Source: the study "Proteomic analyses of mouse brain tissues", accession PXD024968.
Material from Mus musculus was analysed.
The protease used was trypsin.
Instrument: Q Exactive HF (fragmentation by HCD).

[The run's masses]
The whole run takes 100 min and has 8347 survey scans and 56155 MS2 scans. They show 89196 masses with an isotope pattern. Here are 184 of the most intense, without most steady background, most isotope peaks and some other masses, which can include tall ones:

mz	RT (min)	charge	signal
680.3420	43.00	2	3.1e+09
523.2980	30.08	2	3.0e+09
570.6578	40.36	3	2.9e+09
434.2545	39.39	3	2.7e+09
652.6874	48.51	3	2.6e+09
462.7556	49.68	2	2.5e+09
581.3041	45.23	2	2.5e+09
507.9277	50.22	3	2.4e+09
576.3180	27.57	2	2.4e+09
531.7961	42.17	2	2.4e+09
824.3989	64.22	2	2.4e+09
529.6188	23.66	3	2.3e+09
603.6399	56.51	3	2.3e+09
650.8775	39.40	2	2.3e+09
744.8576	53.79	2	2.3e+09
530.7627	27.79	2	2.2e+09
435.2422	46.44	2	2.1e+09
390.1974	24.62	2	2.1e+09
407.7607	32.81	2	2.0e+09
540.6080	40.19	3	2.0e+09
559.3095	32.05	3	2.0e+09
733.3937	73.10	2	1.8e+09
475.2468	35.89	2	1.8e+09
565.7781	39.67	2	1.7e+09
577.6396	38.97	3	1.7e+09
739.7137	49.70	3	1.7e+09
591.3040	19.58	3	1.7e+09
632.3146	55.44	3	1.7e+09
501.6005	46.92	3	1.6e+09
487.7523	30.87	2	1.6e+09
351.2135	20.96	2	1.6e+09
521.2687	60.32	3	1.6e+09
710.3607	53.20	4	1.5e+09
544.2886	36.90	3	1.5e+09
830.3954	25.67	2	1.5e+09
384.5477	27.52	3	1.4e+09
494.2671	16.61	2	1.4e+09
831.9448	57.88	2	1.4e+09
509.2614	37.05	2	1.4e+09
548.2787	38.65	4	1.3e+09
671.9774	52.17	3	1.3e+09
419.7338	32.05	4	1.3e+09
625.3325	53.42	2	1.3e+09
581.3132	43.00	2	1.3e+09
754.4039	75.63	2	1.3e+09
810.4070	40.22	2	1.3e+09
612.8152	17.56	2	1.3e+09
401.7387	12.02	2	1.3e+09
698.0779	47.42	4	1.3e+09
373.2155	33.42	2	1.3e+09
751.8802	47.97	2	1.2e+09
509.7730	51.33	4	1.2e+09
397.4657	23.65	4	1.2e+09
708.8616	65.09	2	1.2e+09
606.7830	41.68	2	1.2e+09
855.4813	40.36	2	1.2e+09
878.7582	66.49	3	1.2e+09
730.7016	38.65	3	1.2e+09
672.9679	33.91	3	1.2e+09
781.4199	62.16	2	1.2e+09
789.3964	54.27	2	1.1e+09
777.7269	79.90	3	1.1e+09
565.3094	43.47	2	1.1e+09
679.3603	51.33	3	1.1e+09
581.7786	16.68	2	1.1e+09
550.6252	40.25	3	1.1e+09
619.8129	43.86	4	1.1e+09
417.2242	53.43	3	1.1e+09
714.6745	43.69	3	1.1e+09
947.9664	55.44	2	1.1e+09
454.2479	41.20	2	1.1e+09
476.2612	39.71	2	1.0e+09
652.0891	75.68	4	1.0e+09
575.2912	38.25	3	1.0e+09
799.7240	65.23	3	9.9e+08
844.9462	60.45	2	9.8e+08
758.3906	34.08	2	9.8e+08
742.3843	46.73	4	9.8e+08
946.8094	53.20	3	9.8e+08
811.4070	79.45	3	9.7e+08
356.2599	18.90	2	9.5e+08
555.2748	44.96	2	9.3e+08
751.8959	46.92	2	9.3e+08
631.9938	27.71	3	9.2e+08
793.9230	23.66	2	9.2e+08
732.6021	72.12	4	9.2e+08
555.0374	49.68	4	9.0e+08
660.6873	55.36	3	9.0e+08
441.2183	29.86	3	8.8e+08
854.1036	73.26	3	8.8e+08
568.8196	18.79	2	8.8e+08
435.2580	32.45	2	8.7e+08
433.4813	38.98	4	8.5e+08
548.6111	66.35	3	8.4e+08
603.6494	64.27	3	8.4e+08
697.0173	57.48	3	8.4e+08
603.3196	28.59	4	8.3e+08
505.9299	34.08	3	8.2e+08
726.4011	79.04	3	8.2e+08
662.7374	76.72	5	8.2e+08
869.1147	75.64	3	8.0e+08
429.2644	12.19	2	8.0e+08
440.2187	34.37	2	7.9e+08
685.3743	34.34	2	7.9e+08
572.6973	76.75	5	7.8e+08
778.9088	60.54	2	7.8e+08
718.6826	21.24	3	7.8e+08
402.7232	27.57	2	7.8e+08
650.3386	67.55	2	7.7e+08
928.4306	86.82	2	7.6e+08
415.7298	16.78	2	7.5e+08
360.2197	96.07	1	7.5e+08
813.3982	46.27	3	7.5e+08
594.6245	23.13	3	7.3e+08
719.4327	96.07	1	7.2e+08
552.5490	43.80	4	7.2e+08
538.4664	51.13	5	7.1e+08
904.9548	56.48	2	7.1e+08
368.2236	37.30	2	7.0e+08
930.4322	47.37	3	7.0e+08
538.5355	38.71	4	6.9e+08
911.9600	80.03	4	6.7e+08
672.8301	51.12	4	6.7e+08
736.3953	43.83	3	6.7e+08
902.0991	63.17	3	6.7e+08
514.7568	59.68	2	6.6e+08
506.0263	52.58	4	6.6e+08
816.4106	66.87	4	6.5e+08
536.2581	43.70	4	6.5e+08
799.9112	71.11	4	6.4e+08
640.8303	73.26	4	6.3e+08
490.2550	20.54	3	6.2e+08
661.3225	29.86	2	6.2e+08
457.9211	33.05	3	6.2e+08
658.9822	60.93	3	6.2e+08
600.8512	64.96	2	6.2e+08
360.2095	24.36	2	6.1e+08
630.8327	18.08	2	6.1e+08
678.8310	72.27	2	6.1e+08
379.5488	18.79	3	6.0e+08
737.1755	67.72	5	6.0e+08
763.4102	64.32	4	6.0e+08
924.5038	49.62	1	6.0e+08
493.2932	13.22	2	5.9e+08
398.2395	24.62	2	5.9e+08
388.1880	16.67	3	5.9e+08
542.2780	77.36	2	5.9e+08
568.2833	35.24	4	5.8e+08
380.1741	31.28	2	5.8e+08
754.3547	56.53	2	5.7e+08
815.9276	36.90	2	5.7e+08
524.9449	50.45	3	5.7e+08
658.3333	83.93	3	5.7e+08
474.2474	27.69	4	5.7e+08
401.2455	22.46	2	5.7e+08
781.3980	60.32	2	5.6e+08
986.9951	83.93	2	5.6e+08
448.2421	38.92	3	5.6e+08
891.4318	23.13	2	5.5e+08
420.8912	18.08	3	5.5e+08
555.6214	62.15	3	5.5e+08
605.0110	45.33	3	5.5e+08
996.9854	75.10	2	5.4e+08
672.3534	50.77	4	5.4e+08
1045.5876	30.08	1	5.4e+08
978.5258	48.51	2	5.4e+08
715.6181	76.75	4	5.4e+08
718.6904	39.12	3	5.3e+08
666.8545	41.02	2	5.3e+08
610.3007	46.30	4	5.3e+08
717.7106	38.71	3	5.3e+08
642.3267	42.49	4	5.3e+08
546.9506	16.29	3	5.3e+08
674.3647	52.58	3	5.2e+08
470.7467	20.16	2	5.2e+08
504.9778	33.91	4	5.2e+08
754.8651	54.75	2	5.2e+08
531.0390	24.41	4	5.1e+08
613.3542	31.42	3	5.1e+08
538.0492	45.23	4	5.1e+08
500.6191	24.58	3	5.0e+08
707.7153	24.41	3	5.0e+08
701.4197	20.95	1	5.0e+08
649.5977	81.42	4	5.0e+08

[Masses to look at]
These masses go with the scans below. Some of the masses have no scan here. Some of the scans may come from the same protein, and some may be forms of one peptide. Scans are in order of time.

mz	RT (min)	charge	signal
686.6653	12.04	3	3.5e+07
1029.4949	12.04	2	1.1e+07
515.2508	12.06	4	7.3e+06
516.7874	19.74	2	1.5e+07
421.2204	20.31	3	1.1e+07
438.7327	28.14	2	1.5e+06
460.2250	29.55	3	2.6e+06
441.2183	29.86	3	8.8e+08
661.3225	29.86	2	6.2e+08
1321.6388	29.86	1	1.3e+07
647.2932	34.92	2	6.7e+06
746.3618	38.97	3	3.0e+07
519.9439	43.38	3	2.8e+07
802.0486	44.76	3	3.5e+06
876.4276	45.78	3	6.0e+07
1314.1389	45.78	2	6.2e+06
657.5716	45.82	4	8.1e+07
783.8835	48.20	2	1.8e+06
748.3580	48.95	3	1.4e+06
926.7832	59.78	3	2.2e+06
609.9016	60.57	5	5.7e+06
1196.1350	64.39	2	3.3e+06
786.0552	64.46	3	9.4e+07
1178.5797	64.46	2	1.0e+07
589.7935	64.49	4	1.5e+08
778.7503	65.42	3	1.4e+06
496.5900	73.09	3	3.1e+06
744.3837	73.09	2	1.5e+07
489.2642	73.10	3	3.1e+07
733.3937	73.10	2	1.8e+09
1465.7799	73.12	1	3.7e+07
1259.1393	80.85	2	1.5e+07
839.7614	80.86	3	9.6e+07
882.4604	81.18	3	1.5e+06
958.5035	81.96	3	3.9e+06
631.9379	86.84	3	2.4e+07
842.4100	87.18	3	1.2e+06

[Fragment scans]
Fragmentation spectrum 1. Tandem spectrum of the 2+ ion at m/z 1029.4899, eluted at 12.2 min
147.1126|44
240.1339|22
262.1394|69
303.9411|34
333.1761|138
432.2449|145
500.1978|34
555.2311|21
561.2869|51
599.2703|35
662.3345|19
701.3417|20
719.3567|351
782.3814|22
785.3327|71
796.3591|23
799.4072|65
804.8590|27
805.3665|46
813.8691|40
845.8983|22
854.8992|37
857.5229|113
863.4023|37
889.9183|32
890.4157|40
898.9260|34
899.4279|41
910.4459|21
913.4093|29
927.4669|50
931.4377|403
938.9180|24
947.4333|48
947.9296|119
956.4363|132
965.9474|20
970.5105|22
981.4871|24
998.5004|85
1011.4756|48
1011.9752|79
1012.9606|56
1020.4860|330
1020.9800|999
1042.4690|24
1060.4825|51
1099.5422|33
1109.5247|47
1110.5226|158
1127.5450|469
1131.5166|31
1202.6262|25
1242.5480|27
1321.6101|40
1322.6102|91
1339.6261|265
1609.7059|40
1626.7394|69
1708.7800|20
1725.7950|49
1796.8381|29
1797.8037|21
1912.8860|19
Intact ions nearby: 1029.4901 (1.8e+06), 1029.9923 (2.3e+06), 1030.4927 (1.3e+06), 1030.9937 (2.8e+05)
Peak labels: 147.1126 y1, 262.1394 y2, 333.1761 y3, 432.2449 y4, 561.2869 y5, 662.3345 y6, 719.3567 y7, 931.4377 y9, 1060.4825 y10, 1131.5166 y11, 799.4072 b6, 927.4669 b7, 998.5004 b8, 1127.5450 b9, 1339.6261 b11, 1626.7394 b14, 813.8691 b14++, 1725.7950 b15, 863.4023 b15++, 1796.8381 b16, 898.9260 b16++, 956.4363 b17++, 701.3417 y7-H2O, 1042.4690 y10-H2O, 1242.5480 y12-NH3, 1912.8860 y17-NH3, 240.1339 b2-NH3, 782.3814 b6-NH3, 910.4459 b7-NH3, 1109.5247 b9-H2O, 1110.5226 b9-NH3, 1321.6101 b11-H2O, 1322.6102 b11-NH3, 1609.7059 b14-NH3, 804.8590 b14-H2O++, 805.3665 b14-NH3++, 1708.7800 b15-NH3, 854.8992 b15-NH3++, 889.9183 b16-H2O++, 890.4157 b16-NH3++, 947.4333 b17-H2O++, 947.9296 b17-NH3++, 970.5105 a8, 1099.5422 a9, 1020.4860 precursor-H2O++, 1020.9800 precursor-NH3++, 500.1978 internal-PDGTE, 599.2703 internal-PDGTEV, 899.4279 b16++ 13C
Assignment: QKQREEQAEPDGTEVADK [99%]

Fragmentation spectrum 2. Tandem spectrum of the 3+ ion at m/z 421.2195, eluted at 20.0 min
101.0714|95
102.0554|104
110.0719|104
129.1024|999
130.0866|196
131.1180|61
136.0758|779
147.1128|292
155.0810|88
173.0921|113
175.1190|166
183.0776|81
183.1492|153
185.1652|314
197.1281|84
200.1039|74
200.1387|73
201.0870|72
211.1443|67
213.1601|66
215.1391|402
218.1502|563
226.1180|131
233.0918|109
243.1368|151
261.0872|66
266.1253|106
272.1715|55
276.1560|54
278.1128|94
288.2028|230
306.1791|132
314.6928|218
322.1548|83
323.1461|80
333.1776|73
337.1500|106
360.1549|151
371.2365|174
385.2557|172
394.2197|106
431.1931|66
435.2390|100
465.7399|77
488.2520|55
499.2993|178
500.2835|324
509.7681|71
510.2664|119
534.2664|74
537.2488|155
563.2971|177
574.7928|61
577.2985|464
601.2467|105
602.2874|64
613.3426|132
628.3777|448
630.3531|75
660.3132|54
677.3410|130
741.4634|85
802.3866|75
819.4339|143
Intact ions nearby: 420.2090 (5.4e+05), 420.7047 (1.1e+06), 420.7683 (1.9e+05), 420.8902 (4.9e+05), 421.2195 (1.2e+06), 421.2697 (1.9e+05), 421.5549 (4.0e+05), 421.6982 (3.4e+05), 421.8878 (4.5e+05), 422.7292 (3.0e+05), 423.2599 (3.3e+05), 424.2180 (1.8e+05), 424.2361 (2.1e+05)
Peak labels: 147.1128 y1, 218.1502 y2, 333.1776 y3, 577.2985 y5, 819.4339 y7, 510.2664 y9++, 574.7928 y10++, 243.1368 b2, 129.1024 y1-H2O, 130.0866 y1-NH3, 200.1387 y2-H2O, 465.7399 y8-H2O++, 215.1391 a2, 360.1549 internal-PFD, 431.1931 internal-PFDA, 488.2520 internal-KPFD, 102.0554 immonium E
Assignment: IEAQ[+0.9840]NKPFDAK [85%]; alternatively IEAQN[+0.9840]KPFDAK [10%]
The fragments leave the site open.

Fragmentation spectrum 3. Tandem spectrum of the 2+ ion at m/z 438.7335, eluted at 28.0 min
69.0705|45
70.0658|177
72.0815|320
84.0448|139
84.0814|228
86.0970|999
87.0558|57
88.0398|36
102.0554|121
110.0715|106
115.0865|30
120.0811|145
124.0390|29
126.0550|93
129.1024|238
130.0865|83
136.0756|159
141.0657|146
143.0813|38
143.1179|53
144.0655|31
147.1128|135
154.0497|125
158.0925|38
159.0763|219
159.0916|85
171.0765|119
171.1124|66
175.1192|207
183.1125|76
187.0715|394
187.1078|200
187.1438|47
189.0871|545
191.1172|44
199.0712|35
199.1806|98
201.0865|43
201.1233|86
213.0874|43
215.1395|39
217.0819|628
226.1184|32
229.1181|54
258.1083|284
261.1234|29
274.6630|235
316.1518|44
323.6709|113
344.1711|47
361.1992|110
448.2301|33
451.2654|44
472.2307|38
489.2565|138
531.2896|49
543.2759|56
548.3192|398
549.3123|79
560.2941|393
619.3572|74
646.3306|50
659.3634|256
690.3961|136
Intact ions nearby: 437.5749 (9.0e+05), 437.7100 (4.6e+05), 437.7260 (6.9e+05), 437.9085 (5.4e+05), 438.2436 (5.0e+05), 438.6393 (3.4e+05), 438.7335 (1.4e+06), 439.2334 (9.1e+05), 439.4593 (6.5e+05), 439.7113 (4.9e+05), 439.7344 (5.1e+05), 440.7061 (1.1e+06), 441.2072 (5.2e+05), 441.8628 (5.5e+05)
Peak labels: 175.1192 y1, 451.2654 y3, 548.3192 y4, 274.6630 y4++, 619.3572 y5, 690.3961 y6, 187.0715 b2, 258.1083 b3, 158.0925 y1-NH3, 531.2896 y4-NH3, 159.0763 a2, 70.0658 immonium P, 84.0448 immonium E-H2O, 86.0970 immonium L/I, 102.0554 immonium E, 136.0756 immonium Y
Assignment: GEAAPYLR [98%]

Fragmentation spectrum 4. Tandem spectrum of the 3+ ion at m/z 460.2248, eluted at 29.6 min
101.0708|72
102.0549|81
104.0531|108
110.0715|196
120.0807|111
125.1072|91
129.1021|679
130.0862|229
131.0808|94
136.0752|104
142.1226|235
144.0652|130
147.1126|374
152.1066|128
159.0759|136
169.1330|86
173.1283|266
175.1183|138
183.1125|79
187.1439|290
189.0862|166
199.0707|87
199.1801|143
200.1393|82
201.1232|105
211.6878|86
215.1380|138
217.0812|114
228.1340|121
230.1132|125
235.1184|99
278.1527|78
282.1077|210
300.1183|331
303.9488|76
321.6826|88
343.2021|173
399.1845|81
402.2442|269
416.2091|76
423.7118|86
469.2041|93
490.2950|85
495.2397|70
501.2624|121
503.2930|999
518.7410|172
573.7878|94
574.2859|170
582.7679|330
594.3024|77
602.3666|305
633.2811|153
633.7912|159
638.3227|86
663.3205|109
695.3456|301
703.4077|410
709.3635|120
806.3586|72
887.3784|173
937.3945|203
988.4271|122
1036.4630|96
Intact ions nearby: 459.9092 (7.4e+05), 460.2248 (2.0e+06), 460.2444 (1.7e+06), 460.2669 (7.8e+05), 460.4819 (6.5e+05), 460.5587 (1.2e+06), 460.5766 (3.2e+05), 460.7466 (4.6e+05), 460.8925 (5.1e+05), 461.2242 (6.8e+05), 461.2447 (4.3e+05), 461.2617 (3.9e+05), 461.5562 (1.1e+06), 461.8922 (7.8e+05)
Peak labels: 147.1126 y1, 278.1527 y2, 806.3586 y6, 937.3945 y7, 469.2041 y7++, 1036.4630 y8, 518.7410 y8++, 582.7679 y10++, 633.2811 y11++, 215.1380 b2, 343.2021 b4, 129.1021 y1-H2O, 130.0862 y1-NH3, 187.1439 a2, 228.1340 internal-GAV, 230.1132 internal-TGA, 104.0531 immonium M, 110.0715 immonium H, 136.0752 immonium Y
Assignment: LTGAVMH[+57.0215]YGNMK [70%]; alternatively anything else [30%]

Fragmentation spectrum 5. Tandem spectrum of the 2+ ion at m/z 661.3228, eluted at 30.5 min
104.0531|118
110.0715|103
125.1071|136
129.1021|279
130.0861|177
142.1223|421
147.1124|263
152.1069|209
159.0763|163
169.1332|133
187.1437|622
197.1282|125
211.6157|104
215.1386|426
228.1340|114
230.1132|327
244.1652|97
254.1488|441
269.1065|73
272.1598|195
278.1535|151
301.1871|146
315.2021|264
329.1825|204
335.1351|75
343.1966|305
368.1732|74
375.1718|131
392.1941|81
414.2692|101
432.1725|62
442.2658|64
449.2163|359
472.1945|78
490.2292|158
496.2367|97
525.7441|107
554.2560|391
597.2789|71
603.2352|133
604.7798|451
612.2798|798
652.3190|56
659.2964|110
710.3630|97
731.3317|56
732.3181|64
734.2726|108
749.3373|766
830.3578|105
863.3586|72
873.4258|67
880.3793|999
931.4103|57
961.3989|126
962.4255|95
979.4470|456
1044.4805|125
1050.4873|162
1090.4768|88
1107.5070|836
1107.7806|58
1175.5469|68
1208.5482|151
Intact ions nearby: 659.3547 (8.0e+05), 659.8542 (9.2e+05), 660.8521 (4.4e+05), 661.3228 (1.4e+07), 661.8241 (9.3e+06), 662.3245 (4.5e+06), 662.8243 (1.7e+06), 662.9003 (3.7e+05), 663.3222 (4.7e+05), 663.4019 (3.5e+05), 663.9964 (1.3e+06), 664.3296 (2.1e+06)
Peak labels: 147.1124 y1, 278.1535 y2, 392.1941 y3, 449.2163 y4, 612.2798 y5, 749.3373 y6, 375.1718 y6++, 880.3793 y7, 979.4470 y8, 490.2292 y8++, 1050.4873 y9, 525.7441 y9++, 1107.5070 y10, 554.2560 y10++, 1208.5482 y11, 604.7798 y11++, 215.1386 b2, 272.1598 b3, 343.1966 b4, 442.2658 b5, 710.3630 b7, 873.4258 b8, 129.1021 y1-H2O, 130.0861 y1-NH3, 732.3181 y6-NH3, 863.3586 y7-NH3, 962.4255 y8-NH3, 1090.4768 y10-NH3, 197.1282 b2-H2O, 254.1488 b3-H2O, 187.1437 a2, 244.1652 a3, 315.2021 a4, 414.2692 a5, 652.3190 precursor-H2O++, 159.0763 internal-TG, 228.1340 internal-GAV, 230.1132 internal-TGA, 269.1065 internal-MH, 329.1825 internal-TGAV, 335.1351 internal-YGN, 368.1732 internal-VMH, 472.1945 internal-HYGN, 104.0531 immonium M, 110.0715 immonium H
Assignment: LTGAVMHYGNMK [99%]

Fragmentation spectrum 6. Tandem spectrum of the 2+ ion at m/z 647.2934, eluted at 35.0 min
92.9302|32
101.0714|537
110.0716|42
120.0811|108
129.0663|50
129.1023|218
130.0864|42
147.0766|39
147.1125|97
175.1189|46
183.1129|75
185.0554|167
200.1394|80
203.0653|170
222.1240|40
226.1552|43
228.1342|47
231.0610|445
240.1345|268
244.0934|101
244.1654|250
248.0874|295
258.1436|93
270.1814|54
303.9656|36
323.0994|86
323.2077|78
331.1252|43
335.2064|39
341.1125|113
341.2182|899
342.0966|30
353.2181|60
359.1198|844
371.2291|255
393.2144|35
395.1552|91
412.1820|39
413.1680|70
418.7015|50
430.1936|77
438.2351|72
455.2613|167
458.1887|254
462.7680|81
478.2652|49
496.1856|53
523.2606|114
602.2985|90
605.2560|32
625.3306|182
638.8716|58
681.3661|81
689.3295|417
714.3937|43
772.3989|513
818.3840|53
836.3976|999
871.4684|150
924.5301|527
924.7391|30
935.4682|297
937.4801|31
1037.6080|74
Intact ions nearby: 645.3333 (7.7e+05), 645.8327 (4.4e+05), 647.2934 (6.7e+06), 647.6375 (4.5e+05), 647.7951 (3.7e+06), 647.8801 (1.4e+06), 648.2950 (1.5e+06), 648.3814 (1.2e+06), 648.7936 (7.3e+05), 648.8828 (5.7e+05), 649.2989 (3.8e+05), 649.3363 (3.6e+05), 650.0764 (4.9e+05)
Peak labels: 147.1125 y1, 244.1654 y2, 341.2182 y3, 455.2613 y4, 602.2985 y5, 689.3295 y6, 836.3976 y7, 418.7015 y7++, 935.4682 y8, 231.0610 b2, 359.1198 b3, 458.1887 b4, 605.2560 b5, 129.1023 y1-H2O, 130.0864 y1-NH3, 226.1552 y2-H2O, 323.2077 y3-H2O, 438.2351 y4-NH3, 625.3306 y6-CH4SO, 772.3989 y7-CH4SO, 818.3840 y7-H2O, 871.4684 y8-CH4SO, 523.2606 y9-H2O++, 341.1125 b3-H2O, 342.0966 b3-NH3, 203.0653 a2, 331.1252 a3, 430.1936 a4, 200.1394 internal-QV-CO, 228.1342 internal-QV, 244.0934 internal-DQ, 496.1856 internal-FSM[+15.9949]N, 101.0714 immonium Q, 120.0811 immonium F
Assignment: DDQVFSM[+15.9949]NPPK [99%]

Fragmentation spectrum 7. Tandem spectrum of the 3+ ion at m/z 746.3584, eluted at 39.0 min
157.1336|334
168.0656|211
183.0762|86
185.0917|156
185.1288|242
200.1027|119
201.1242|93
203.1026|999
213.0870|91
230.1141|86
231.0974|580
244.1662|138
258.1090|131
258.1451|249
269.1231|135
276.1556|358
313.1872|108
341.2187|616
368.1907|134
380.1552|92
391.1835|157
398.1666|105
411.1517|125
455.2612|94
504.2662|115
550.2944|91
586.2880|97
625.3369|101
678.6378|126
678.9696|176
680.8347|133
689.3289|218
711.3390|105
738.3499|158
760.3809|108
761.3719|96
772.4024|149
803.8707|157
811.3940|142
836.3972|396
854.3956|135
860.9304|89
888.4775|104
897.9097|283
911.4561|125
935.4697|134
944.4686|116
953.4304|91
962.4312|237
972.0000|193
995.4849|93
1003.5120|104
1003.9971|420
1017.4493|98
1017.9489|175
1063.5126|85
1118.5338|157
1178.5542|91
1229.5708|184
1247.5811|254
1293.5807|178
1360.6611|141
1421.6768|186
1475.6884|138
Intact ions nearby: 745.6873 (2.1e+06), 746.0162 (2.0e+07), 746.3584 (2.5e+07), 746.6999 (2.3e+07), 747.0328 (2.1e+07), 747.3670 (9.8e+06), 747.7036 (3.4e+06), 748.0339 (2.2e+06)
Compared with scan 6, this peptide measures about 943.48 Da heavier. Shared peaks include scan 6's y2, y3, y4, y6, y7 and y8.
Peak labels: 244.1662 y2, 341.2187 y3, 455.2612 y4, 689.3289 y6, 836.3972 y7, 935.4697 y8, 1063.5126 y9, 1178.5542 y10, 1293.5807 y11, 1421.6768 y12, 711.3390 y12++, 811.3940 y14++, 860.9304 y15++, 911.4561 y16++, 1003.9971 y19++, 231.0974 b2, 772.4024 y7-CH4SO, 972.0000 y19-CH4SO++, 995.4849 y19-NH3++, 213.0870 b2-H2O, 398.1666 b5-H2O, 203.1026 a2, 201.1242 internal-TV, 230.1141 internal-GAT
Assignment: TEGGATVTVKDDQVFSM[+15.9949]NPPK [90%]

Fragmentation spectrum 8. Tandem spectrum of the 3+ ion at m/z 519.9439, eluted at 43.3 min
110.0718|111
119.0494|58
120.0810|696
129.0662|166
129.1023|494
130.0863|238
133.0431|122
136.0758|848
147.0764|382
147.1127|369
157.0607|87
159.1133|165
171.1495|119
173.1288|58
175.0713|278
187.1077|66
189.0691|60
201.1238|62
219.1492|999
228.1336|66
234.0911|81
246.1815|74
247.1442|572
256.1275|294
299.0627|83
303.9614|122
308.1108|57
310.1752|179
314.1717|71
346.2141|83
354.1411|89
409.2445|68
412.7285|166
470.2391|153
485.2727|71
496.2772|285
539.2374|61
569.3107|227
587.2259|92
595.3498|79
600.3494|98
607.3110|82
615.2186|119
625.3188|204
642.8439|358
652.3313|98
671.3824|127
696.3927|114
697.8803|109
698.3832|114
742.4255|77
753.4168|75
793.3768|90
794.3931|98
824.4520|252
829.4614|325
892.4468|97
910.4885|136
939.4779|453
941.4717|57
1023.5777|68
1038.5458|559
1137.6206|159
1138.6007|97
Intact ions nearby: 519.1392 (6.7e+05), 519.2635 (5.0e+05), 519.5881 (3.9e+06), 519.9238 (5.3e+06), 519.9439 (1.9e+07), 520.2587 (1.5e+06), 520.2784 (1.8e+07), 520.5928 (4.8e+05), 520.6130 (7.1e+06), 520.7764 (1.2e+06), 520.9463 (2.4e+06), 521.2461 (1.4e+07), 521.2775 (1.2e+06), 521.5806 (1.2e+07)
Peak labels: 147.1127 y1, 246.1815 y2, 409.2445 y3, 496.2772 y4, 625.3188 y5, 753.4168 y6, 824.4520 y7, 412.7285 y7++, 939.4779 y8, 470.2391 y8++, 1038.5458 y9, 1137.6206 y10, 569.3107 y10++, 642.8439 y11++, 175.0713 b2, 129.1023 y1-H2O, 130.0863 y1-NH3, 607.3110 y5-H2O, 157.0607 b2-H2O, 256.1275 b3-H2O, 147.0764 a2, 159.1133 internal-SV-CO, 187.1077 internal-SV, 219.1492 internal-VF-CO, 247.1442 internal-VF, 314.1717 internal-VVD, 346.2141 internal-VFV, 120.0810 immonium F, 136.0758 immonium Y
Assignment: SSVFVVDAKESYVK [99%]
Probable co-eluting peptide: C[+57.0215]TTDHISAAGPWLK (3+), giving 600.3494 y5, 615.2186 b5, 671.3824 y6, 742.4255 y7, 829.4614 y8

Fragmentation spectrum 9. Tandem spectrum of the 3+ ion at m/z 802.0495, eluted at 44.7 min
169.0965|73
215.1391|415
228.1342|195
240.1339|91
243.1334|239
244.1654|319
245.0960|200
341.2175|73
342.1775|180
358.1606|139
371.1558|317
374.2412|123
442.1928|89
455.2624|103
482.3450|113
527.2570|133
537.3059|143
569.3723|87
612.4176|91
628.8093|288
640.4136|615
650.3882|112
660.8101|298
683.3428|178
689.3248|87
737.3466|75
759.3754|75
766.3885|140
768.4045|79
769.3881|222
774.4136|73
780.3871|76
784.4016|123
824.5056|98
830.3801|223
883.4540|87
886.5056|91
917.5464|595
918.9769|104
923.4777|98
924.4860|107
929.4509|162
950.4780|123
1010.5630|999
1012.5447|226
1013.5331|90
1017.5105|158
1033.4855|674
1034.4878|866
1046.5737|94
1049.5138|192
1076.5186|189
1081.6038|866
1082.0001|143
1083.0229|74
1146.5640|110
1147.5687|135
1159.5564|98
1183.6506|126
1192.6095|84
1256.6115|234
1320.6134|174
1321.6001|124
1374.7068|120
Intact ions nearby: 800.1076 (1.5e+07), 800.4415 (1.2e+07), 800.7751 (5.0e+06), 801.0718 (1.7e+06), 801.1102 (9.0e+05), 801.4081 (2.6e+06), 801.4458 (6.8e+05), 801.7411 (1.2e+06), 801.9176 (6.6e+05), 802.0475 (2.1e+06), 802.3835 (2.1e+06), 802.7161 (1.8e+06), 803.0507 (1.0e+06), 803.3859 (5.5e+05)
Peak labels: 374.2412 y3, 537.3059 y4, 650.3882 y5, 917.5464 y8, 1183.6506 y10, 950.4780 y16++, 243.1334 b2, 358.1606 b3, 215.1391 a2
Assignment: IEDM[+15.9949]AM[+31.9898]MTHLHEPAVLYNLK [20%]; alternatively IEDM[+15.9949]AMM[+31.9898]THLHEPAVLYNLK [15%]; alternatively anything else [65%]
The fragments leave the site open.

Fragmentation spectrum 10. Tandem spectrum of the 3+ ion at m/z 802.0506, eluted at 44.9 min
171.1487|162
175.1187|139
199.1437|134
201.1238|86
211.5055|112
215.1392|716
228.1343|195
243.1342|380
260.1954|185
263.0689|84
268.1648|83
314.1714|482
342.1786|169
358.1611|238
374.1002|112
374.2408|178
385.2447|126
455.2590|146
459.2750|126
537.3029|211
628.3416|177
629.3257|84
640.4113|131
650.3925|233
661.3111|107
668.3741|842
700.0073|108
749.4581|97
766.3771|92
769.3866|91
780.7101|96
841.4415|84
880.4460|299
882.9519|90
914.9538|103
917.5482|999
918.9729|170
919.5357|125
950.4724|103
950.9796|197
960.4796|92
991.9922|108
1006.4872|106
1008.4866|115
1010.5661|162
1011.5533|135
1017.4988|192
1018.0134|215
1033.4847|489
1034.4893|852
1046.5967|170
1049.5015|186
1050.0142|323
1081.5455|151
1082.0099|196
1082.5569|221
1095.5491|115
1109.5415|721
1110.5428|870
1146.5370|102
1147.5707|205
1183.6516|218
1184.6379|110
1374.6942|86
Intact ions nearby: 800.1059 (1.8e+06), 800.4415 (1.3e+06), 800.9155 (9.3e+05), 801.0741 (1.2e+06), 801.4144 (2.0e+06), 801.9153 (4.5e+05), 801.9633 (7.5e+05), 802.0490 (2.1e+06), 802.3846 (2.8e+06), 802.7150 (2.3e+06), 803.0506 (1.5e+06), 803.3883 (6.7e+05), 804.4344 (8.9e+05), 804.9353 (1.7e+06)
Peak labels: 260.1954 y2, 374.2408 y3, 537.3029 y4, 650.3925 y5, 749.4581 y6, 917.5482 y8, 459.2750 y8++, 1046.5967 y9, 1183.6516 y10, 914.9538 y15++, 950.4724 y16++, 243.1342 b2, 358.1611 b3, 215.1392 a2, 268.1648 internal-PAV, 950.9796 y16++ 13C
Assignment: IEDM[+15.9949]AMM[+31.9898]THLHEPAVLYNLK [40%]; alternatively IEDM[+15.9949]AM[+31.9898]MTHLHEPAVLYNLK [35%]; alternatively IEDMAM[+31.9898]M[+15.9949]THLHEPAVLYNLK [15%]
The fragments leave the site open.

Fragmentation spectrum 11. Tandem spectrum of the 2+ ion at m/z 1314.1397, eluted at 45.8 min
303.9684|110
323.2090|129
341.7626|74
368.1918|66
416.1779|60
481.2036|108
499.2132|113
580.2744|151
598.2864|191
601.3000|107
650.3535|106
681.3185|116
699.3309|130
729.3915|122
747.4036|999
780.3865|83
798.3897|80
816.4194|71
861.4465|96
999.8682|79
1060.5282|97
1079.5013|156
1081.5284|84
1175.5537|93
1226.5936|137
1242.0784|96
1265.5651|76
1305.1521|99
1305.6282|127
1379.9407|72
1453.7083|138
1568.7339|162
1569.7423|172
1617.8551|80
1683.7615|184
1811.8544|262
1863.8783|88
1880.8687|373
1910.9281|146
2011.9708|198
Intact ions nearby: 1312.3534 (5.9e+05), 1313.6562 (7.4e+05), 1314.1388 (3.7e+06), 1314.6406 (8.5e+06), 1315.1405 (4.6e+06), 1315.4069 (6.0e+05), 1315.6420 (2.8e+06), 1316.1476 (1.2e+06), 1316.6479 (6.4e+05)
Relative to scan 7, this peptide measures about 390.21 Da heavier. Moved by the same mass: scan 7's y7 to 1226.5936 (y10 here), y9 to 1453.7083 (y12 here), y10 to 1568.7339 (y13 here), y11 to 1683.7615 (y14 here), y12 to 1811.8544 (y15 here).
Peak labels: 650.3535 y5, 747.4036 y6, 861.4465 y7, 1079.5013 y9, 1226.5936 y10, 1453.7083 y12, 1568.7339 y13, 1683.7615 y14, 1811.8544 y15, 1910.9281 y16, 2011.9708 y17, 416.1779 b5, 816.4194 b9, 1880.8687 b18, 729.3915 y6-H2O, 499.2132 b6-H2O, 598.2864 b7-H2O, 699.3309 b8-H2O, 798.3897 b9-H2O, 1305.1521 precursor-H2O++, 1305.6282 precursor-NH3++, 323.2090 internal-PPK, 601.3000 internal-PPKYD, 1569.7423 y13 13C
Assignment: TEGGATVTVKDDQVFSMNPPKYDK [99%]

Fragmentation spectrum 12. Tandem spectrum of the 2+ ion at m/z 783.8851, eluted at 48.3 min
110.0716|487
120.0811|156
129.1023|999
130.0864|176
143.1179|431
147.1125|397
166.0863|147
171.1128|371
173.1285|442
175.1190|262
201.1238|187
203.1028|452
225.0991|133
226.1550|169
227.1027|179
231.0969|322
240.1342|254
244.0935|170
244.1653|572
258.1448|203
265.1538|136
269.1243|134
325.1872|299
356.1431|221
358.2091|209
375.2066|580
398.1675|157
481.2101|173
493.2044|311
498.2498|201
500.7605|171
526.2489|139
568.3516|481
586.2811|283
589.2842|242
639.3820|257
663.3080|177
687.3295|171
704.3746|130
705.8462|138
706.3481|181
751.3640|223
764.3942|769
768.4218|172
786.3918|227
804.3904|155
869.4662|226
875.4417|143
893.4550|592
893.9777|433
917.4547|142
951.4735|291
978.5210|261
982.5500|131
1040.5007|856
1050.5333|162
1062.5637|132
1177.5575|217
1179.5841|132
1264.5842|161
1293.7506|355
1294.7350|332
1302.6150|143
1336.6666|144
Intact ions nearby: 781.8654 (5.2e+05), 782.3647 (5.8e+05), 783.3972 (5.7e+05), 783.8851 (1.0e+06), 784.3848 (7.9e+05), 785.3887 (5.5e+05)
Peak labels: 166.0863 y1, 265.1538 y2, 751.3640 y6, 951.4735 y8, 1050.5333 y9, 1336.6666 y13, 231.0969 b2, 1302.6150 b13, 398.1675 b5-H2O, 203.1028 a2, 120.0811 immonium F
Assignment: TEGGATVTVKDDQVF [85%]; alternatively anything else [15%]

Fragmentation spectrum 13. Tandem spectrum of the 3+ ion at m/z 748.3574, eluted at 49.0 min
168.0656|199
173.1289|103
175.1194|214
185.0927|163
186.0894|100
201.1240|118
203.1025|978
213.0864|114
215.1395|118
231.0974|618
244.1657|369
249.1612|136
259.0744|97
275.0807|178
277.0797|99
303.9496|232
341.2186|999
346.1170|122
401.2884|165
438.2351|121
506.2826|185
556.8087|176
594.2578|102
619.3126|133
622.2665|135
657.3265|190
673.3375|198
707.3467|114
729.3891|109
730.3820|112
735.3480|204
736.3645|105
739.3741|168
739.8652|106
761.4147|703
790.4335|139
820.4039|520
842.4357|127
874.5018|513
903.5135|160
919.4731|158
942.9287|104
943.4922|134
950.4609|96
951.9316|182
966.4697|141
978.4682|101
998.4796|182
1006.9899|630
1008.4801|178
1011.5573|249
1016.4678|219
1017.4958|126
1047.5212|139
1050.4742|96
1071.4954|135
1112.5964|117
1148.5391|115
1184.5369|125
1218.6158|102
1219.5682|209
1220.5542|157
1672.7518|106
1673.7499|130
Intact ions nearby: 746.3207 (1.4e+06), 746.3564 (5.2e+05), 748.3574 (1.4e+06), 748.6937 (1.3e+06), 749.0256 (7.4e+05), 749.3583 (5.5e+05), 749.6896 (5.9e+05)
Relative to scan 7, the neutral mass is about 6.00 Da heavier. The peaks in common include that scan's b2, y2 and y3. Shifted by that mass, divided by the ion's charge: scan 7's y10 to 1184.5369, y19++ to 1006.9899.
Peak labels: 244.1657 y2, 341.2186 y3, 673.3375 y6, 820.4039 y7, 919.4731 y8, 1047.5212 y9, 1184.5369 y10, 978.4682 y18++, 1006.9899 y19++, 231.0974 b2, 951.9316 b18++, 438.2351 y4-NH3, 998.4796 y19-NH3++, 213.0864 b2-H2O, 942.9287 b18-H2O++, 203.1025 a2, 173.1289 internal-TV-CO, 186.0894 internal-GGA, 201.1240 internal-TV
Assignment: TEGGATVTVKDDQVFSMNPPK + a sodium ion in place of a proton (+21.982 Da) (site open) [90%]

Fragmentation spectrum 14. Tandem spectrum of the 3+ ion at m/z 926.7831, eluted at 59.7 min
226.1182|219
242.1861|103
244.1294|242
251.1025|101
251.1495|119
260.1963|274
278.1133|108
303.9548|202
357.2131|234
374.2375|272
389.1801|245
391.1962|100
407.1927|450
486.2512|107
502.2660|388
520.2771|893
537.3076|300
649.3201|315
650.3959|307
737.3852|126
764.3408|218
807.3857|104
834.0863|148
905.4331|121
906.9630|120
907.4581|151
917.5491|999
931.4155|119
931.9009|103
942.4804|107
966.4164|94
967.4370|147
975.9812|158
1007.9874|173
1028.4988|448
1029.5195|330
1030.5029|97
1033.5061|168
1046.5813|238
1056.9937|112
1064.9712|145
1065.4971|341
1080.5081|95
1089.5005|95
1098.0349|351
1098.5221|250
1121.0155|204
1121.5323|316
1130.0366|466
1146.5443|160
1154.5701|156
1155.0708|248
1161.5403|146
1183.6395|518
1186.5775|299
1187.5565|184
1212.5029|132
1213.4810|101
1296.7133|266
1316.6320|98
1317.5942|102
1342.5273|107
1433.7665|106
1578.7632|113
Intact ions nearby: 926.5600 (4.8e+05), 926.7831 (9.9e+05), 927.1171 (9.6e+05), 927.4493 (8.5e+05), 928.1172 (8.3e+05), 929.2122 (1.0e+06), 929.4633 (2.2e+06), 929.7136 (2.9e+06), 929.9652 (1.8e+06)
Peak labels: 260.1963 y2, 374.2375 y3, 537.3076 y4, 650.3959 y5, 917.5491 y8, 1046.5813 y9, 1183.6395 y10, 1296.7133 y11, 1433.7665 y12, 906.9630 y15++, 942.4804 y16++, 1007.9874 y17++, 1065.4971 y18++, 1130.0366 y19++, 1186.5775 y20++, 834.0863 y21+++, 407.1927 b3, 520.2771 b4, 649.3201 b5, 764.3408 b6, 966.4164 b8, 931.4155 b15++, 1064.9712 b18++, 1121.5323 b19++, 1316.6320 b22++, 242.1861 y2-H2O, 357.2131 y3-NH3, 1056.9937 y18-NH3++, 1098.0349 y19-CH4SO++, 1121.0155 y19-H2O++, 1154.5701 y20-CH4SO++, 389.1801 b3-H2O, 502.2660 b4-H2O, 251.1025 a2, 244.1294 internal-DK, 251.1495 internal-HL, 278.1133 internal-YN, 391.1962 internal-LYN, 907.4581 y15++ 13C, 1155.0708 y20-CH4SO++ 13C
Assignment: YDKIEDMAMM[+15.9949]THLHEPAVLYNLK [55%]; alternatively YDKIEDMAM[+15.9949]MTHLHEPAVLYNLK [40%]
The fragments leave the site open.

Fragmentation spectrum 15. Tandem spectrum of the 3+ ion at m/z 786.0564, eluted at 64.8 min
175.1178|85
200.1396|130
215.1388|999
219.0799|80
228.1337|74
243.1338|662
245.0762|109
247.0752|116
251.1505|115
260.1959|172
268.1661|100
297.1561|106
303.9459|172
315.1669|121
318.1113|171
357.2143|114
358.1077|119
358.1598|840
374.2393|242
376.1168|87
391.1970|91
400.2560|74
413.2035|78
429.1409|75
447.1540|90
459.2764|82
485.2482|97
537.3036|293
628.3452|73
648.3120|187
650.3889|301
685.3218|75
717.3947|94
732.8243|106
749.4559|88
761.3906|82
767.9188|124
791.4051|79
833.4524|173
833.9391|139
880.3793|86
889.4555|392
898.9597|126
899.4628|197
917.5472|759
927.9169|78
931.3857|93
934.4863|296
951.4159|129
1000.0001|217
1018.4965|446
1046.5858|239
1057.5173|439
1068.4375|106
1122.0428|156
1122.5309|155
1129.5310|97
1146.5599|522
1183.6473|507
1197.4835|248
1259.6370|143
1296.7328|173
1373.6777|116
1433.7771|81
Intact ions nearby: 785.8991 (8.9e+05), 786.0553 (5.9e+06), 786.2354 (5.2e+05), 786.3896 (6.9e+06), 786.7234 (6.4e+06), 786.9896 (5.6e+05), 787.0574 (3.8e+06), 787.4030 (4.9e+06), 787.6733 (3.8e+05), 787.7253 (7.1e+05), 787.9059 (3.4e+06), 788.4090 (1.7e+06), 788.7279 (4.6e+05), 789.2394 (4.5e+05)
Peak labels: 260.1959 y2, 374.2393 y3, 537.3036 y4, 650.3889 y5, 749.4559 y6, 917.5472 y8, 459.2764 y8++, 1046.5858 y9, 1183.6473 y10, 1296.7328 y11, 1433.7771 y12, 717.3947 y12++, 767.9188 y13++, 833.4524 y14++, 898.9597 y15++, 934.4863 y16++, 1000.0001 y17++, 1057.5173 y18++, 1122.0428 y19++, 243.1338 b2, 358.1598 b3, 357.2143 y3-NH3, 215.1388 a2, 200.1396 internal-NL-CO, 219.0799 internal-DM-CO, 228.1337 internal-NL, 245.0762 internal-ED, 247.0752 internal-DM, 251.1505 internal-HL, 268.1661 internal-PAV, 318.1113 internal-DMA, 358.1077 internal-EDM-H2O, 376.1168 internal-EDM, 391.1970 internal-LYN, 447.1540 internal-EDMA, 899.4628 y15++ 13C
Assignment: IEDMAMMTHLHEPAVLYNLK [99%]

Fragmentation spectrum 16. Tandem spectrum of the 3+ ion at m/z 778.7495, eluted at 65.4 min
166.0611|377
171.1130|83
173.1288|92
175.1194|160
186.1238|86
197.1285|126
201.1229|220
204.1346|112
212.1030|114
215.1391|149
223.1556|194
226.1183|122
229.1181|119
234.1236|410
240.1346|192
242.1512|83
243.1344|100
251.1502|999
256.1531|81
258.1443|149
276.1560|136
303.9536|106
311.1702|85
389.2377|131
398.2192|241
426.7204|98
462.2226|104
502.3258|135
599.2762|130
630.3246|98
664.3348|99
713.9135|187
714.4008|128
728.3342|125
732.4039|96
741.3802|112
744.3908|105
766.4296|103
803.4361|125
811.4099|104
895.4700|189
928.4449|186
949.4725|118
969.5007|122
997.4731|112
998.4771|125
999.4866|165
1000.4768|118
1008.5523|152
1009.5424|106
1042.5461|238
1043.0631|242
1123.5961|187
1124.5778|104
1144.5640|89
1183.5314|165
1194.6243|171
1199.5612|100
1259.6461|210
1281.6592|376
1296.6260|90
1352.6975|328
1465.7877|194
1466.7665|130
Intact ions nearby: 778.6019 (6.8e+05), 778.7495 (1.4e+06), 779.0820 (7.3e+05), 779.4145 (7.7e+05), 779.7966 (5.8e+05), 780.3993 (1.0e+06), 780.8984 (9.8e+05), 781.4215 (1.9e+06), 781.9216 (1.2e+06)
Peak labels: 276.1560 y2, 389.2377 y3, 502.3258 y4, 766.4296 y6, 895.4700 y7, 1008.5523 y8, 1123.5961 y9, 1194.6243 y10, 1281.6592 y11, 1352.6975 y12, 1465.7877 y13, 1042.5461 y19++, 251.1502 b2, 398.2192 b3, 258.1443 y2-H2O, 426.7204 b8-NH3++, 223.1556 a2
Assignment: IHFGATGK[+57.0215]LASADIETYLLEK [60%]; alternatively anything else [40%]

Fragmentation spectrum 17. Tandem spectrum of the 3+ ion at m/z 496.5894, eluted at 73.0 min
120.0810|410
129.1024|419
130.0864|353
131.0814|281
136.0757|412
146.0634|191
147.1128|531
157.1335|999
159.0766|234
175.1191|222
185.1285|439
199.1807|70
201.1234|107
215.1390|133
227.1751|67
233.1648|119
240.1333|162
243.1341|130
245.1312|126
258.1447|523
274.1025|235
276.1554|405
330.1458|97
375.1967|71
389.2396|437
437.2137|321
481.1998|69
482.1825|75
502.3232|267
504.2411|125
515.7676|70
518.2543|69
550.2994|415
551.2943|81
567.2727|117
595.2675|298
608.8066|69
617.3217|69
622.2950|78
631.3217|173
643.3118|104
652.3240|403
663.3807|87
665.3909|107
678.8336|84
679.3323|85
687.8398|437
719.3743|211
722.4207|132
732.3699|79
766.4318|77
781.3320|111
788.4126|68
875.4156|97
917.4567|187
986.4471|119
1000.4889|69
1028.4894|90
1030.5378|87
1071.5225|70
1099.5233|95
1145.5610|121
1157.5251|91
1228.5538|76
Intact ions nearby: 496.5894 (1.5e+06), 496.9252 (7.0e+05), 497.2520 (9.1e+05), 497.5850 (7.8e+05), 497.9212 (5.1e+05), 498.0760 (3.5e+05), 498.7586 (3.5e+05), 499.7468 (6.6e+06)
Peak labels: 147.1128 y1, 276.1554 y2, 389.2396 y3, 502.3232 y4, 665.3909 y5, 766.4318 y6, 917.4567 y7, 1030.5378 y8, 515.7676 y8++, 1145.5610 y9, 608.8066 y10++, 652.3240 y11++, 687.8398 y12++, 185.1285 b2, 986.4471 b9, 1099.5233 b10, 129.1024 y1-H2O, 130.0864 y1-NH3, 258.1447 y2-H2O, 643.3118 y11-H2O++, 678.8336 y12-H2O++, 679.3323 y12-NH3++, 157.1335 a2, 131.0814 internal-AS-CO, 159.0766 internal-AS, 199.1807 internal-LL-CO, 215.1390 internal-LE-CO, 227.1751 internal-LL, 243.1341 internal-LE, 274.1025 internal-SAD, 136.0757 immonium Y
Assignment: LASADIETYLLEK with a sodium ion in place of a proton (+21.982 Da) (unlocalised) [90%]

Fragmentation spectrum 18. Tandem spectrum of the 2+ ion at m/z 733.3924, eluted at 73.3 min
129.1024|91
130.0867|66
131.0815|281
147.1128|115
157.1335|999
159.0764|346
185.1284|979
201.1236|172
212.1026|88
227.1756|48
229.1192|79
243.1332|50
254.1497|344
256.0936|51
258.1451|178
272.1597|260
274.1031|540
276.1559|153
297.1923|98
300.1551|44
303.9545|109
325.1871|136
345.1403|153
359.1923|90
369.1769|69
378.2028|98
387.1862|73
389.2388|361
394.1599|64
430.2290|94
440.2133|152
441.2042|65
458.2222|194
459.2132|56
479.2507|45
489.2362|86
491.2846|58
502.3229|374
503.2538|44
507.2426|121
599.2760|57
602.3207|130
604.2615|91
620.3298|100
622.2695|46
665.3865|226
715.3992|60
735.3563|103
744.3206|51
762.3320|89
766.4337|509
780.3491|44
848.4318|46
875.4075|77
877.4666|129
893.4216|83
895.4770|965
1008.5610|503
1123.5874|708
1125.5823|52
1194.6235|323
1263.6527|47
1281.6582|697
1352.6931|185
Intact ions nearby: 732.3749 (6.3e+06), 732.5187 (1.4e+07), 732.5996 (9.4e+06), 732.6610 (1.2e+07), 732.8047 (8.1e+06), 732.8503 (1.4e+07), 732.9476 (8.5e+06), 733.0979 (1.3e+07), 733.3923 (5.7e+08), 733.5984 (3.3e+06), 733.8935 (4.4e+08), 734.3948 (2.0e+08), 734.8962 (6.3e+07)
Relative to scan 17, the neutral mass is about 21.98 Da lighter. The peaks in common include that scan's b2, y1, y2, y3, y4, y5 and y6. Moved by the same mass: that scan's y7 to 895.4770, y8 to 1008.5610, y9 to 1123.5874.
Peak labels: 147.1128 y1, 276.1559 y2, 389.2388 y3, 502.3229 y4, 665.3865 y5, 766.4337 y6, 895.4770 y7, 1008.5610 y8, 1123.5874 y9, 1194.6235 y10, 1281.6582 y11, 1352.6931 y12, 185.1284 b2, 272.1597 b3, 458.2222 b5, 129.1024 y1-H2O, 130.0867 y1-NH3, 258.1451 y2-H2O, 877.4666 y7-H2O, 1263.6527 y11-H2O, 254.1497 b3-H2O, 325.1871 b4-H2O, 440.2133 b5-H2O, 157.1335 a2, 430.2290 a5, 131.0815 internal-AS-CO, 159.0764 internal-AS, 201.1236 internal-DI-CO, 227.1756 internal-LL, 229.1192 internal-DI, 243.1332 internal-IE, 256.0936 internal-SAD-H2O, 274.1031 internal-SAD, 300.1551 internal-ADI, 345.1403 internal-ASAD, 378.2028 internal-TYL, 387.1862 internal-SADI, 394.1599 internal-ETY, 491.2846 internal-TYLL, 507.2426 internal-IETY
Assignment: LASADIETYLLEK [99%]

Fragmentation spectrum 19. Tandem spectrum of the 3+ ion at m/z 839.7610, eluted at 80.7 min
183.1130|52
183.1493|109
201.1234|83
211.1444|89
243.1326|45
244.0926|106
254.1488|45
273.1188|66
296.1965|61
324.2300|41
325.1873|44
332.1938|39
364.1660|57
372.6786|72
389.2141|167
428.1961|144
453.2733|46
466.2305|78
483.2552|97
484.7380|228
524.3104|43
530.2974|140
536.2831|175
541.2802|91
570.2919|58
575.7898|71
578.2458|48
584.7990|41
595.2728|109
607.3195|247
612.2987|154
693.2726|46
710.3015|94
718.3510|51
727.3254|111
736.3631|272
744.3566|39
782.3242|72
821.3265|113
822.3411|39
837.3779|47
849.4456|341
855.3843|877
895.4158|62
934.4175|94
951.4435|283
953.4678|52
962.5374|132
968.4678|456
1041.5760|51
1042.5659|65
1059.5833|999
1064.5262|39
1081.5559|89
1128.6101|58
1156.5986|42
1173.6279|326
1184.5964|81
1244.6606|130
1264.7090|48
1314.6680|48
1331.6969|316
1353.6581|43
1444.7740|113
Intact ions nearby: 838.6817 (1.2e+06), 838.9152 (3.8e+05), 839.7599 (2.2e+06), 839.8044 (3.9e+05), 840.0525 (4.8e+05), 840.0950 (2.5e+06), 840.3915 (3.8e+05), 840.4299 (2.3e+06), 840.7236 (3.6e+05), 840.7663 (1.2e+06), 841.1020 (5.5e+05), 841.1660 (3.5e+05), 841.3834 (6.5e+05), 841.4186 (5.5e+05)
Peak labels: 332.1938 y3, 389.2141 y4, 536.2831 y5, 607.3195 y6, 736.3631 y7, 849.4456 y8, 962.5374 y9, 1059.5833 y10, 530.2974 y10++, 1173.6279 y11, 1244.6606 y12, 1042.5659 y19++, 201.1234 y2-NH3, 718.3510 y7-H2O, 1041.5760 y10-H2O, 1156.5986 y11-NH3, 483.2552 b5-CH4SO, 612.2987 b6-CH4SO, 727.3254 b7-CH4SO, 855.3843 b8-CH4SO, 968.4678 b9-CH4SO, 1081.5559 b10-CH4SO, 324.2300 internal-PLL, 325.1873 internal-NPL, 453.2733 internal-PLLE, 524.3104 internal-PLLEA
Assignment: M[+15.9949]QGTLEDQIIQANPLLEAFGNAK [99%]

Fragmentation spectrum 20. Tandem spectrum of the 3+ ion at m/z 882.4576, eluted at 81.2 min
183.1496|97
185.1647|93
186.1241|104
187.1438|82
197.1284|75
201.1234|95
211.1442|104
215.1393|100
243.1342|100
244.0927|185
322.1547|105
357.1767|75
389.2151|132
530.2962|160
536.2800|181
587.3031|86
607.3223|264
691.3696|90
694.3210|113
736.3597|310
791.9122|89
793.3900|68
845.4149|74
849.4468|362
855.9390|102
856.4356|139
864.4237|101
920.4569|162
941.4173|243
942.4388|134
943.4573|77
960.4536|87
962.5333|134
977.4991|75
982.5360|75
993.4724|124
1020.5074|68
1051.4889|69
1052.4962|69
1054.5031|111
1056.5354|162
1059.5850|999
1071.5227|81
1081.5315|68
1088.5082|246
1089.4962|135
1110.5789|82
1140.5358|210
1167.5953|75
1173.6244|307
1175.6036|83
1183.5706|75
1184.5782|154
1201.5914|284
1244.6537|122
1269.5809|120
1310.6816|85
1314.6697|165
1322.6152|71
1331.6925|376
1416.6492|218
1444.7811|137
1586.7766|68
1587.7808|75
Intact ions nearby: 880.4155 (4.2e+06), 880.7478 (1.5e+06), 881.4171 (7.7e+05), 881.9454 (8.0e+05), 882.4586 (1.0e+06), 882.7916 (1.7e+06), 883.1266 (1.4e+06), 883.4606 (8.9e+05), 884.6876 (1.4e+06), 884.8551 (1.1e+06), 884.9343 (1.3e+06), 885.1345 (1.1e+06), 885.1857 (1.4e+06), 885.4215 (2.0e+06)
Peak labels: 389.2151 y4, 536.2800 y5, 607.3223 y6, 736.3597 y7, 849.4468 y8, 962.5333 y9, 1059.5850 y10, 530.2962 y10++, 1173.6244 y11, 1244.6537 y12, 1331.6925 y13, 1444.7811 y14, 186.1241 b2, 845.4149 b8, 960.4536 b9, 1088.5082 b10, 1201.5914 b11, 1314.6697 b12, 1586.7766 b15, 201.1234 y2-NH3, 942.4388 b9-H2O, 1183.5706 b11-H2O, 1184.5782 b11-NH3, 183.1496 internal-PL-CO, 187.1438 internal-TL-CO, 197.1284 internal-TL-H2O, 211.1442 internal-PL, 215.1393 internal-TL, 243.1342 internal-LE, 244.0927 internal-DQ, 357.1767 internal-DQI, 1587.7808 b15 13C
Assignment: GKMQGTLEDQIISANPLLEAFGNAK [99%]

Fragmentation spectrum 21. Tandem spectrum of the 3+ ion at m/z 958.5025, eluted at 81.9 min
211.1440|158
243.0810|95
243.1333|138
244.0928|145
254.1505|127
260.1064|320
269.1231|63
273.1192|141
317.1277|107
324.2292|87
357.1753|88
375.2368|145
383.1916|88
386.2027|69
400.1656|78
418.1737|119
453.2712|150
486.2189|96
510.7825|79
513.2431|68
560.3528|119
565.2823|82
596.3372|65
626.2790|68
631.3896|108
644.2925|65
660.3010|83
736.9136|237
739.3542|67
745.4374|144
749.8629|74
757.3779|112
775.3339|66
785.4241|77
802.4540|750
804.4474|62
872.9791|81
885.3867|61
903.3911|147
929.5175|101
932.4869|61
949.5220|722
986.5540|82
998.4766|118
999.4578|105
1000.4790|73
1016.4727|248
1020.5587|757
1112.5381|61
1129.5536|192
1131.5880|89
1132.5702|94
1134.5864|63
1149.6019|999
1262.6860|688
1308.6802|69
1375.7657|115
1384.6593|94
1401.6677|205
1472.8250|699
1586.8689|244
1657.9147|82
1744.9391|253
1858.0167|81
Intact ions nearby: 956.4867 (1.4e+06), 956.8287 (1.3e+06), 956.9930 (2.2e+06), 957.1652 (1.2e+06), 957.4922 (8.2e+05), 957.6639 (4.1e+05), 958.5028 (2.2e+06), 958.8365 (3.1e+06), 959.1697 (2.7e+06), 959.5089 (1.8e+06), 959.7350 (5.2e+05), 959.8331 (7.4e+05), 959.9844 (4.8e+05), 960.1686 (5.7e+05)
Peak labels: 375.2368 y3, 560.3528 y4, 631.3896 y5, 745.4374 y6, 802.4540 y7, 949.5220 y8, 1020.5587 y9, 510.7825 y9++, 1149.6019 y10, 1262.6860 y11, 1375.7657 y12, 1472.8250 y13, 736.9136 y13++, 1586.8689 y14, 1657.9147 y15, 1744.9391 y16, 872.9791 y16++, 1858.0167 y17, 929.5175 y17++, 260.1064 b2, 317.1277 b3, 418.1737 b4, 660.3010 b6, 775.3339 b7, 903.3911 b8, 1016.4727 b9, 1129.5536 b10, 1401.6677 b13, 785.4241 y7-NH3, 932.4869 y8-NH3, 1131.5880 y10-H2O, 1132.5702 y10-NH3, 243.0810 b2-NH3, 400.1656 b4-H2O, 513.2431 b5-H2O, 885.3867 b8-H2O, 1112.5381 b10-NH3, 211.1440 internal-PL, 243.1333 internal-LE, 244.0928 internal-DQ, 273.1192 internal-SAN, 324.2292 internal-PLL, 357.1753 internal-DQI, 386.2027 internal-ISAN, 453.2712 internal-PLLE, 486.2189 internal-LEDQ
Assignment: MQGTLEDQIISANPLLEAFGNAK[+57.0215]TVR [90%]

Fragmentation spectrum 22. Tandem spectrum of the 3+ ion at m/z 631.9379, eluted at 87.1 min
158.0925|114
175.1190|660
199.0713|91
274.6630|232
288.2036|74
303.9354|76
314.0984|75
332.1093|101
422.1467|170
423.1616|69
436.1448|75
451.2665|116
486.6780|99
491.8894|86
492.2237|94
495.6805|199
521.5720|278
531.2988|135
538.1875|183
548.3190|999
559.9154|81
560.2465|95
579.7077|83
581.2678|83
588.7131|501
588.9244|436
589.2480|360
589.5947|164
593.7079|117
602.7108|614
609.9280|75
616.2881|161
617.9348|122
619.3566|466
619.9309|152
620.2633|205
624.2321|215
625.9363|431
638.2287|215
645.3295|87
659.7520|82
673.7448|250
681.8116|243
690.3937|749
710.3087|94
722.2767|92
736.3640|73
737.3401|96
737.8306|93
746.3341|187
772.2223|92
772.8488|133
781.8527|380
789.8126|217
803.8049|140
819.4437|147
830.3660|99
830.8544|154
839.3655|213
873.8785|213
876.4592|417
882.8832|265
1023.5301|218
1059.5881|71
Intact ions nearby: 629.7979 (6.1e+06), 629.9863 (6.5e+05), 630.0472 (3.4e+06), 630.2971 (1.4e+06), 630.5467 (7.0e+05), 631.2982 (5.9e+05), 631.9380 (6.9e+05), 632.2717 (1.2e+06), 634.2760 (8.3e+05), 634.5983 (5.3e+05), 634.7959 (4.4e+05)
Peak labels: 175.1190 y1, 288.2036 y2, 451.2665 y3, 548.3190 y4, 274.6630 y4++, 619.3566 y5, 690.3937 y6, 819.4437 y7, 876.4592 y8, 1023.5301 y9, 772.2223 b7, 158.0925 y1-NH3, 625.9363 precursor-H2O+++
Assignment: S[+79.9663]SDAEMAVFGEAAPYLR [50%]; alternatively SS[+79.9663]DAEMAVFGEAAPYLR [40%]
The fragments leave the site open.

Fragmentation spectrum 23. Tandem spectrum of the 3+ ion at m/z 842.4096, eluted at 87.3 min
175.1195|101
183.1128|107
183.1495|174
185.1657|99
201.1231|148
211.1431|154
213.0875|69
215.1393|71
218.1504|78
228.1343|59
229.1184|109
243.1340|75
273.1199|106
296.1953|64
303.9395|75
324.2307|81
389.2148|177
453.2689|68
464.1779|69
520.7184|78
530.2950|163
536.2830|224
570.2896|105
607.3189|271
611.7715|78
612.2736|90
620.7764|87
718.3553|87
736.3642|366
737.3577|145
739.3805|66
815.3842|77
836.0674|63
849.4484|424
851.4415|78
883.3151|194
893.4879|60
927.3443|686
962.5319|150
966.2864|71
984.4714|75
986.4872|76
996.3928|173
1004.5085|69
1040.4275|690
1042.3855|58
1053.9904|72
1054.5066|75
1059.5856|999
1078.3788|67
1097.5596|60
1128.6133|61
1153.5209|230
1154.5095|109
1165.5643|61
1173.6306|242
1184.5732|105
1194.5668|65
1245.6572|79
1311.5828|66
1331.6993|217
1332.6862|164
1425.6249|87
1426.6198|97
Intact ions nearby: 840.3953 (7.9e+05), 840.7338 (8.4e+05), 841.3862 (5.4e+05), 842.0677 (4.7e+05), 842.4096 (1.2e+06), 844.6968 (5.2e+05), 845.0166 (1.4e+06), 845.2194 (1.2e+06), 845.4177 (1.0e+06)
Compared with scan 19, the neutral mass is about 7.95 Da heavier. Shared peaks include scan 19's y5, y6, y7, y8, y9, y10, y10++ and y11.
Peak labels: 218.1504 y2, 389.2148 y4, 536.2830 y5, 607.3189 y6, 736.3642 y7, 849.4484 y8, 962.5319 y9, 1059.5856 y10, 530.2950 y10++, 1173.6306 y11, 927.3443 b8, 1040.4275 b9, 1153.5209 b10, 201.1231 y2-NH3, 718.3553 y7-H2O, 183.1495 internal-PL-CO, 211.1431 internal-PL, 215.1393 internal-TL, 243.1340 internal-LE, 324.2307 internal-PLL, 453.2689 internal-PLLE
Assignment: MQGTLEDQIIQANPLLEAFGNAK with an aluminium ion in place of three protons (+23.958 Da) (unlocalised) [90%]

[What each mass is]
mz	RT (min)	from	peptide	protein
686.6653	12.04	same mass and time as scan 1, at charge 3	QKQREEQAEPDGTEVADK	Myh4 (or a close relative)
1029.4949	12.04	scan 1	QKQREEQAEPDGTEVADK	Myh4 (or a close relative)
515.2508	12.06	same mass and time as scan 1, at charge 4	QKQREEQAEPDGTEVADK	Myh4 (or a close relative)
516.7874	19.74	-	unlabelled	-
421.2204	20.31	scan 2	IEAQ[+0.9840]NKPFDAK (site uncertain)	Myh4 (or a close relative)
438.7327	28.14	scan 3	GEAAPYLR	Myh4 (or a close relative)
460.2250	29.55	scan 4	LTGAVMH[+57.0215]YGNMK (uncertain)	Myh4 (or a close relative), if the peptide is right
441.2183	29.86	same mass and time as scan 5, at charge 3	LTGAVMHYGNMK	Myh4 (or a close relative)
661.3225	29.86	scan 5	LTGAVMHYGNMK	Myh4 (or a close relative)
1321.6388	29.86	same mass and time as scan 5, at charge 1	LTGAVMHYGNMK	Myh4 (or a close relative)
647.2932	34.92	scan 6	DDQVFSM[+15.9949]NPPK	Myh4
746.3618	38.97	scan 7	TEGGATVTVKDDQVFSM[+15.9949]NPPK	Myh4
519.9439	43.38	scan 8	SSVFVVDAKESYVK	Myh4
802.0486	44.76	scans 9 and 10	IEDM[+15.9949]AMM[+31.9898]THLHEPAVLYNLK (site uncertain)	Myh4 (or a close relative)
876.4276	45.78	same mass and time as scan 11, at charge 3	TEGGATVTVKDDQVFSMNPPKYDK	Myh4
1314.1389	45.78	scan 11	TEGGATVTVKDDQVFSMNPPKYDK	Myh4
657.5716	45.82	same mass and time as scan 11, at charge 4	TEGGATVTVKDDQVFSMNPPKYDK	Myh4
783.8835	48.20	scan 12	TEGGATVTVKDDQVF	Myh4
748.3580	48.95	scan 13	TEGGATVTVKDDQVFSMNPPK with a sodium ion in place of a proton (+21.982 Da); the site is not settled	Myh4
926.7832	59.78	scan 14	YDKIEDMAMM[+15.9949]THLHEPAVLYNLK (site uncertain)	Myh4 (or a close relative)
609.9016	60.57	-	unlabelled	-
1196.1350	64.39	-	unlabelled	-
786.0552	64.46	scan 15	IEDMAMMTHLHEPAVLYNLK	Myh4 (or a close relative)
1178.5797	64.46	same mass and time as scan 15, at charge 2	IEDMAMMTHLHEPAVLYNLK	Myh4 (or a close relative)
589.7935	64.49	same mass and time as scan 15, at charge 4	IEDMAMMTHLHEPAVLYNLK	Myh4 (or a close relative)
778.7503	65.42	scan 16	IHFGATGK[+57.0215]LASADIETYLLEK (uncertain)	Myh4 (or a close relative), if the peptide is right
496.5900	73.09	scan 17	LASADIETYLLEK + a sodium ion in place of a proton (+21.982 Da) (site open)	Myh4 (or a close relative)
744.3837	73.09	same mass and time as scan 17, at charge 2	LASADIETYLLEK plus a sodium ion in place of a proton (+21.982 Da), site not determined	Myh4 (or a close relative)
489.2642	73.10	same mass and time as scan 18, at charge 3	LASADIETYLLEK	Myh4 (or a close relative)
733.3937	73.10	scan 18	LASADIETYLLEK	Myh4 (or a close relative)
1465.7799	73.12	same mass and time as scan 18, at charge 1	LASADIETYLLEK	Myh4 (or a close relative)
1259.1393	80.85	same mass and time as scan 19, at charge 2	M[+15.9949]QGTLEDQIIQANPLLEAFGNAK	a variant or close relative of Myh4
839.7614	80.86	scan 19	M[+15.9949]QGTLEDQIIQANPLLEAFGNAK	a variant or close relative of Myh4
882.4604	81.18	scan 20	GKMQGTLEDQIISANPLLEAFGNAK	Myh4 (or a close relative)
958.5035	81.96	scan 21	MQGTLEDQIISANPLLEAFGNAK[+57.0215]TVR	Myh4 (or a close relative)
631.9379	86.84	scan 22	S[+79.9663]SDAEMAVFGEAAPYLR (site uncertain)	Myh4 (or a close relative)
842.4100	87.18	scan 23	MQGTLEDQIIQANPLLEAFGNAK plus an aluminium ion in place of three protons (+23.958 Da), site not determined	a variant or close relative of Myh4

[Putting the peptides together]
- Scans 1, 2, 3, 5, 6, 7, 8, 10, 11, 12, 13, 14, 15, 17, 18, 19, 20, 21, 22 and 23: 16 peptides of Myosin-4 (Myh4, Q5SX39) or of its close relatives. Scans 4, 9 and 16 may belong here too.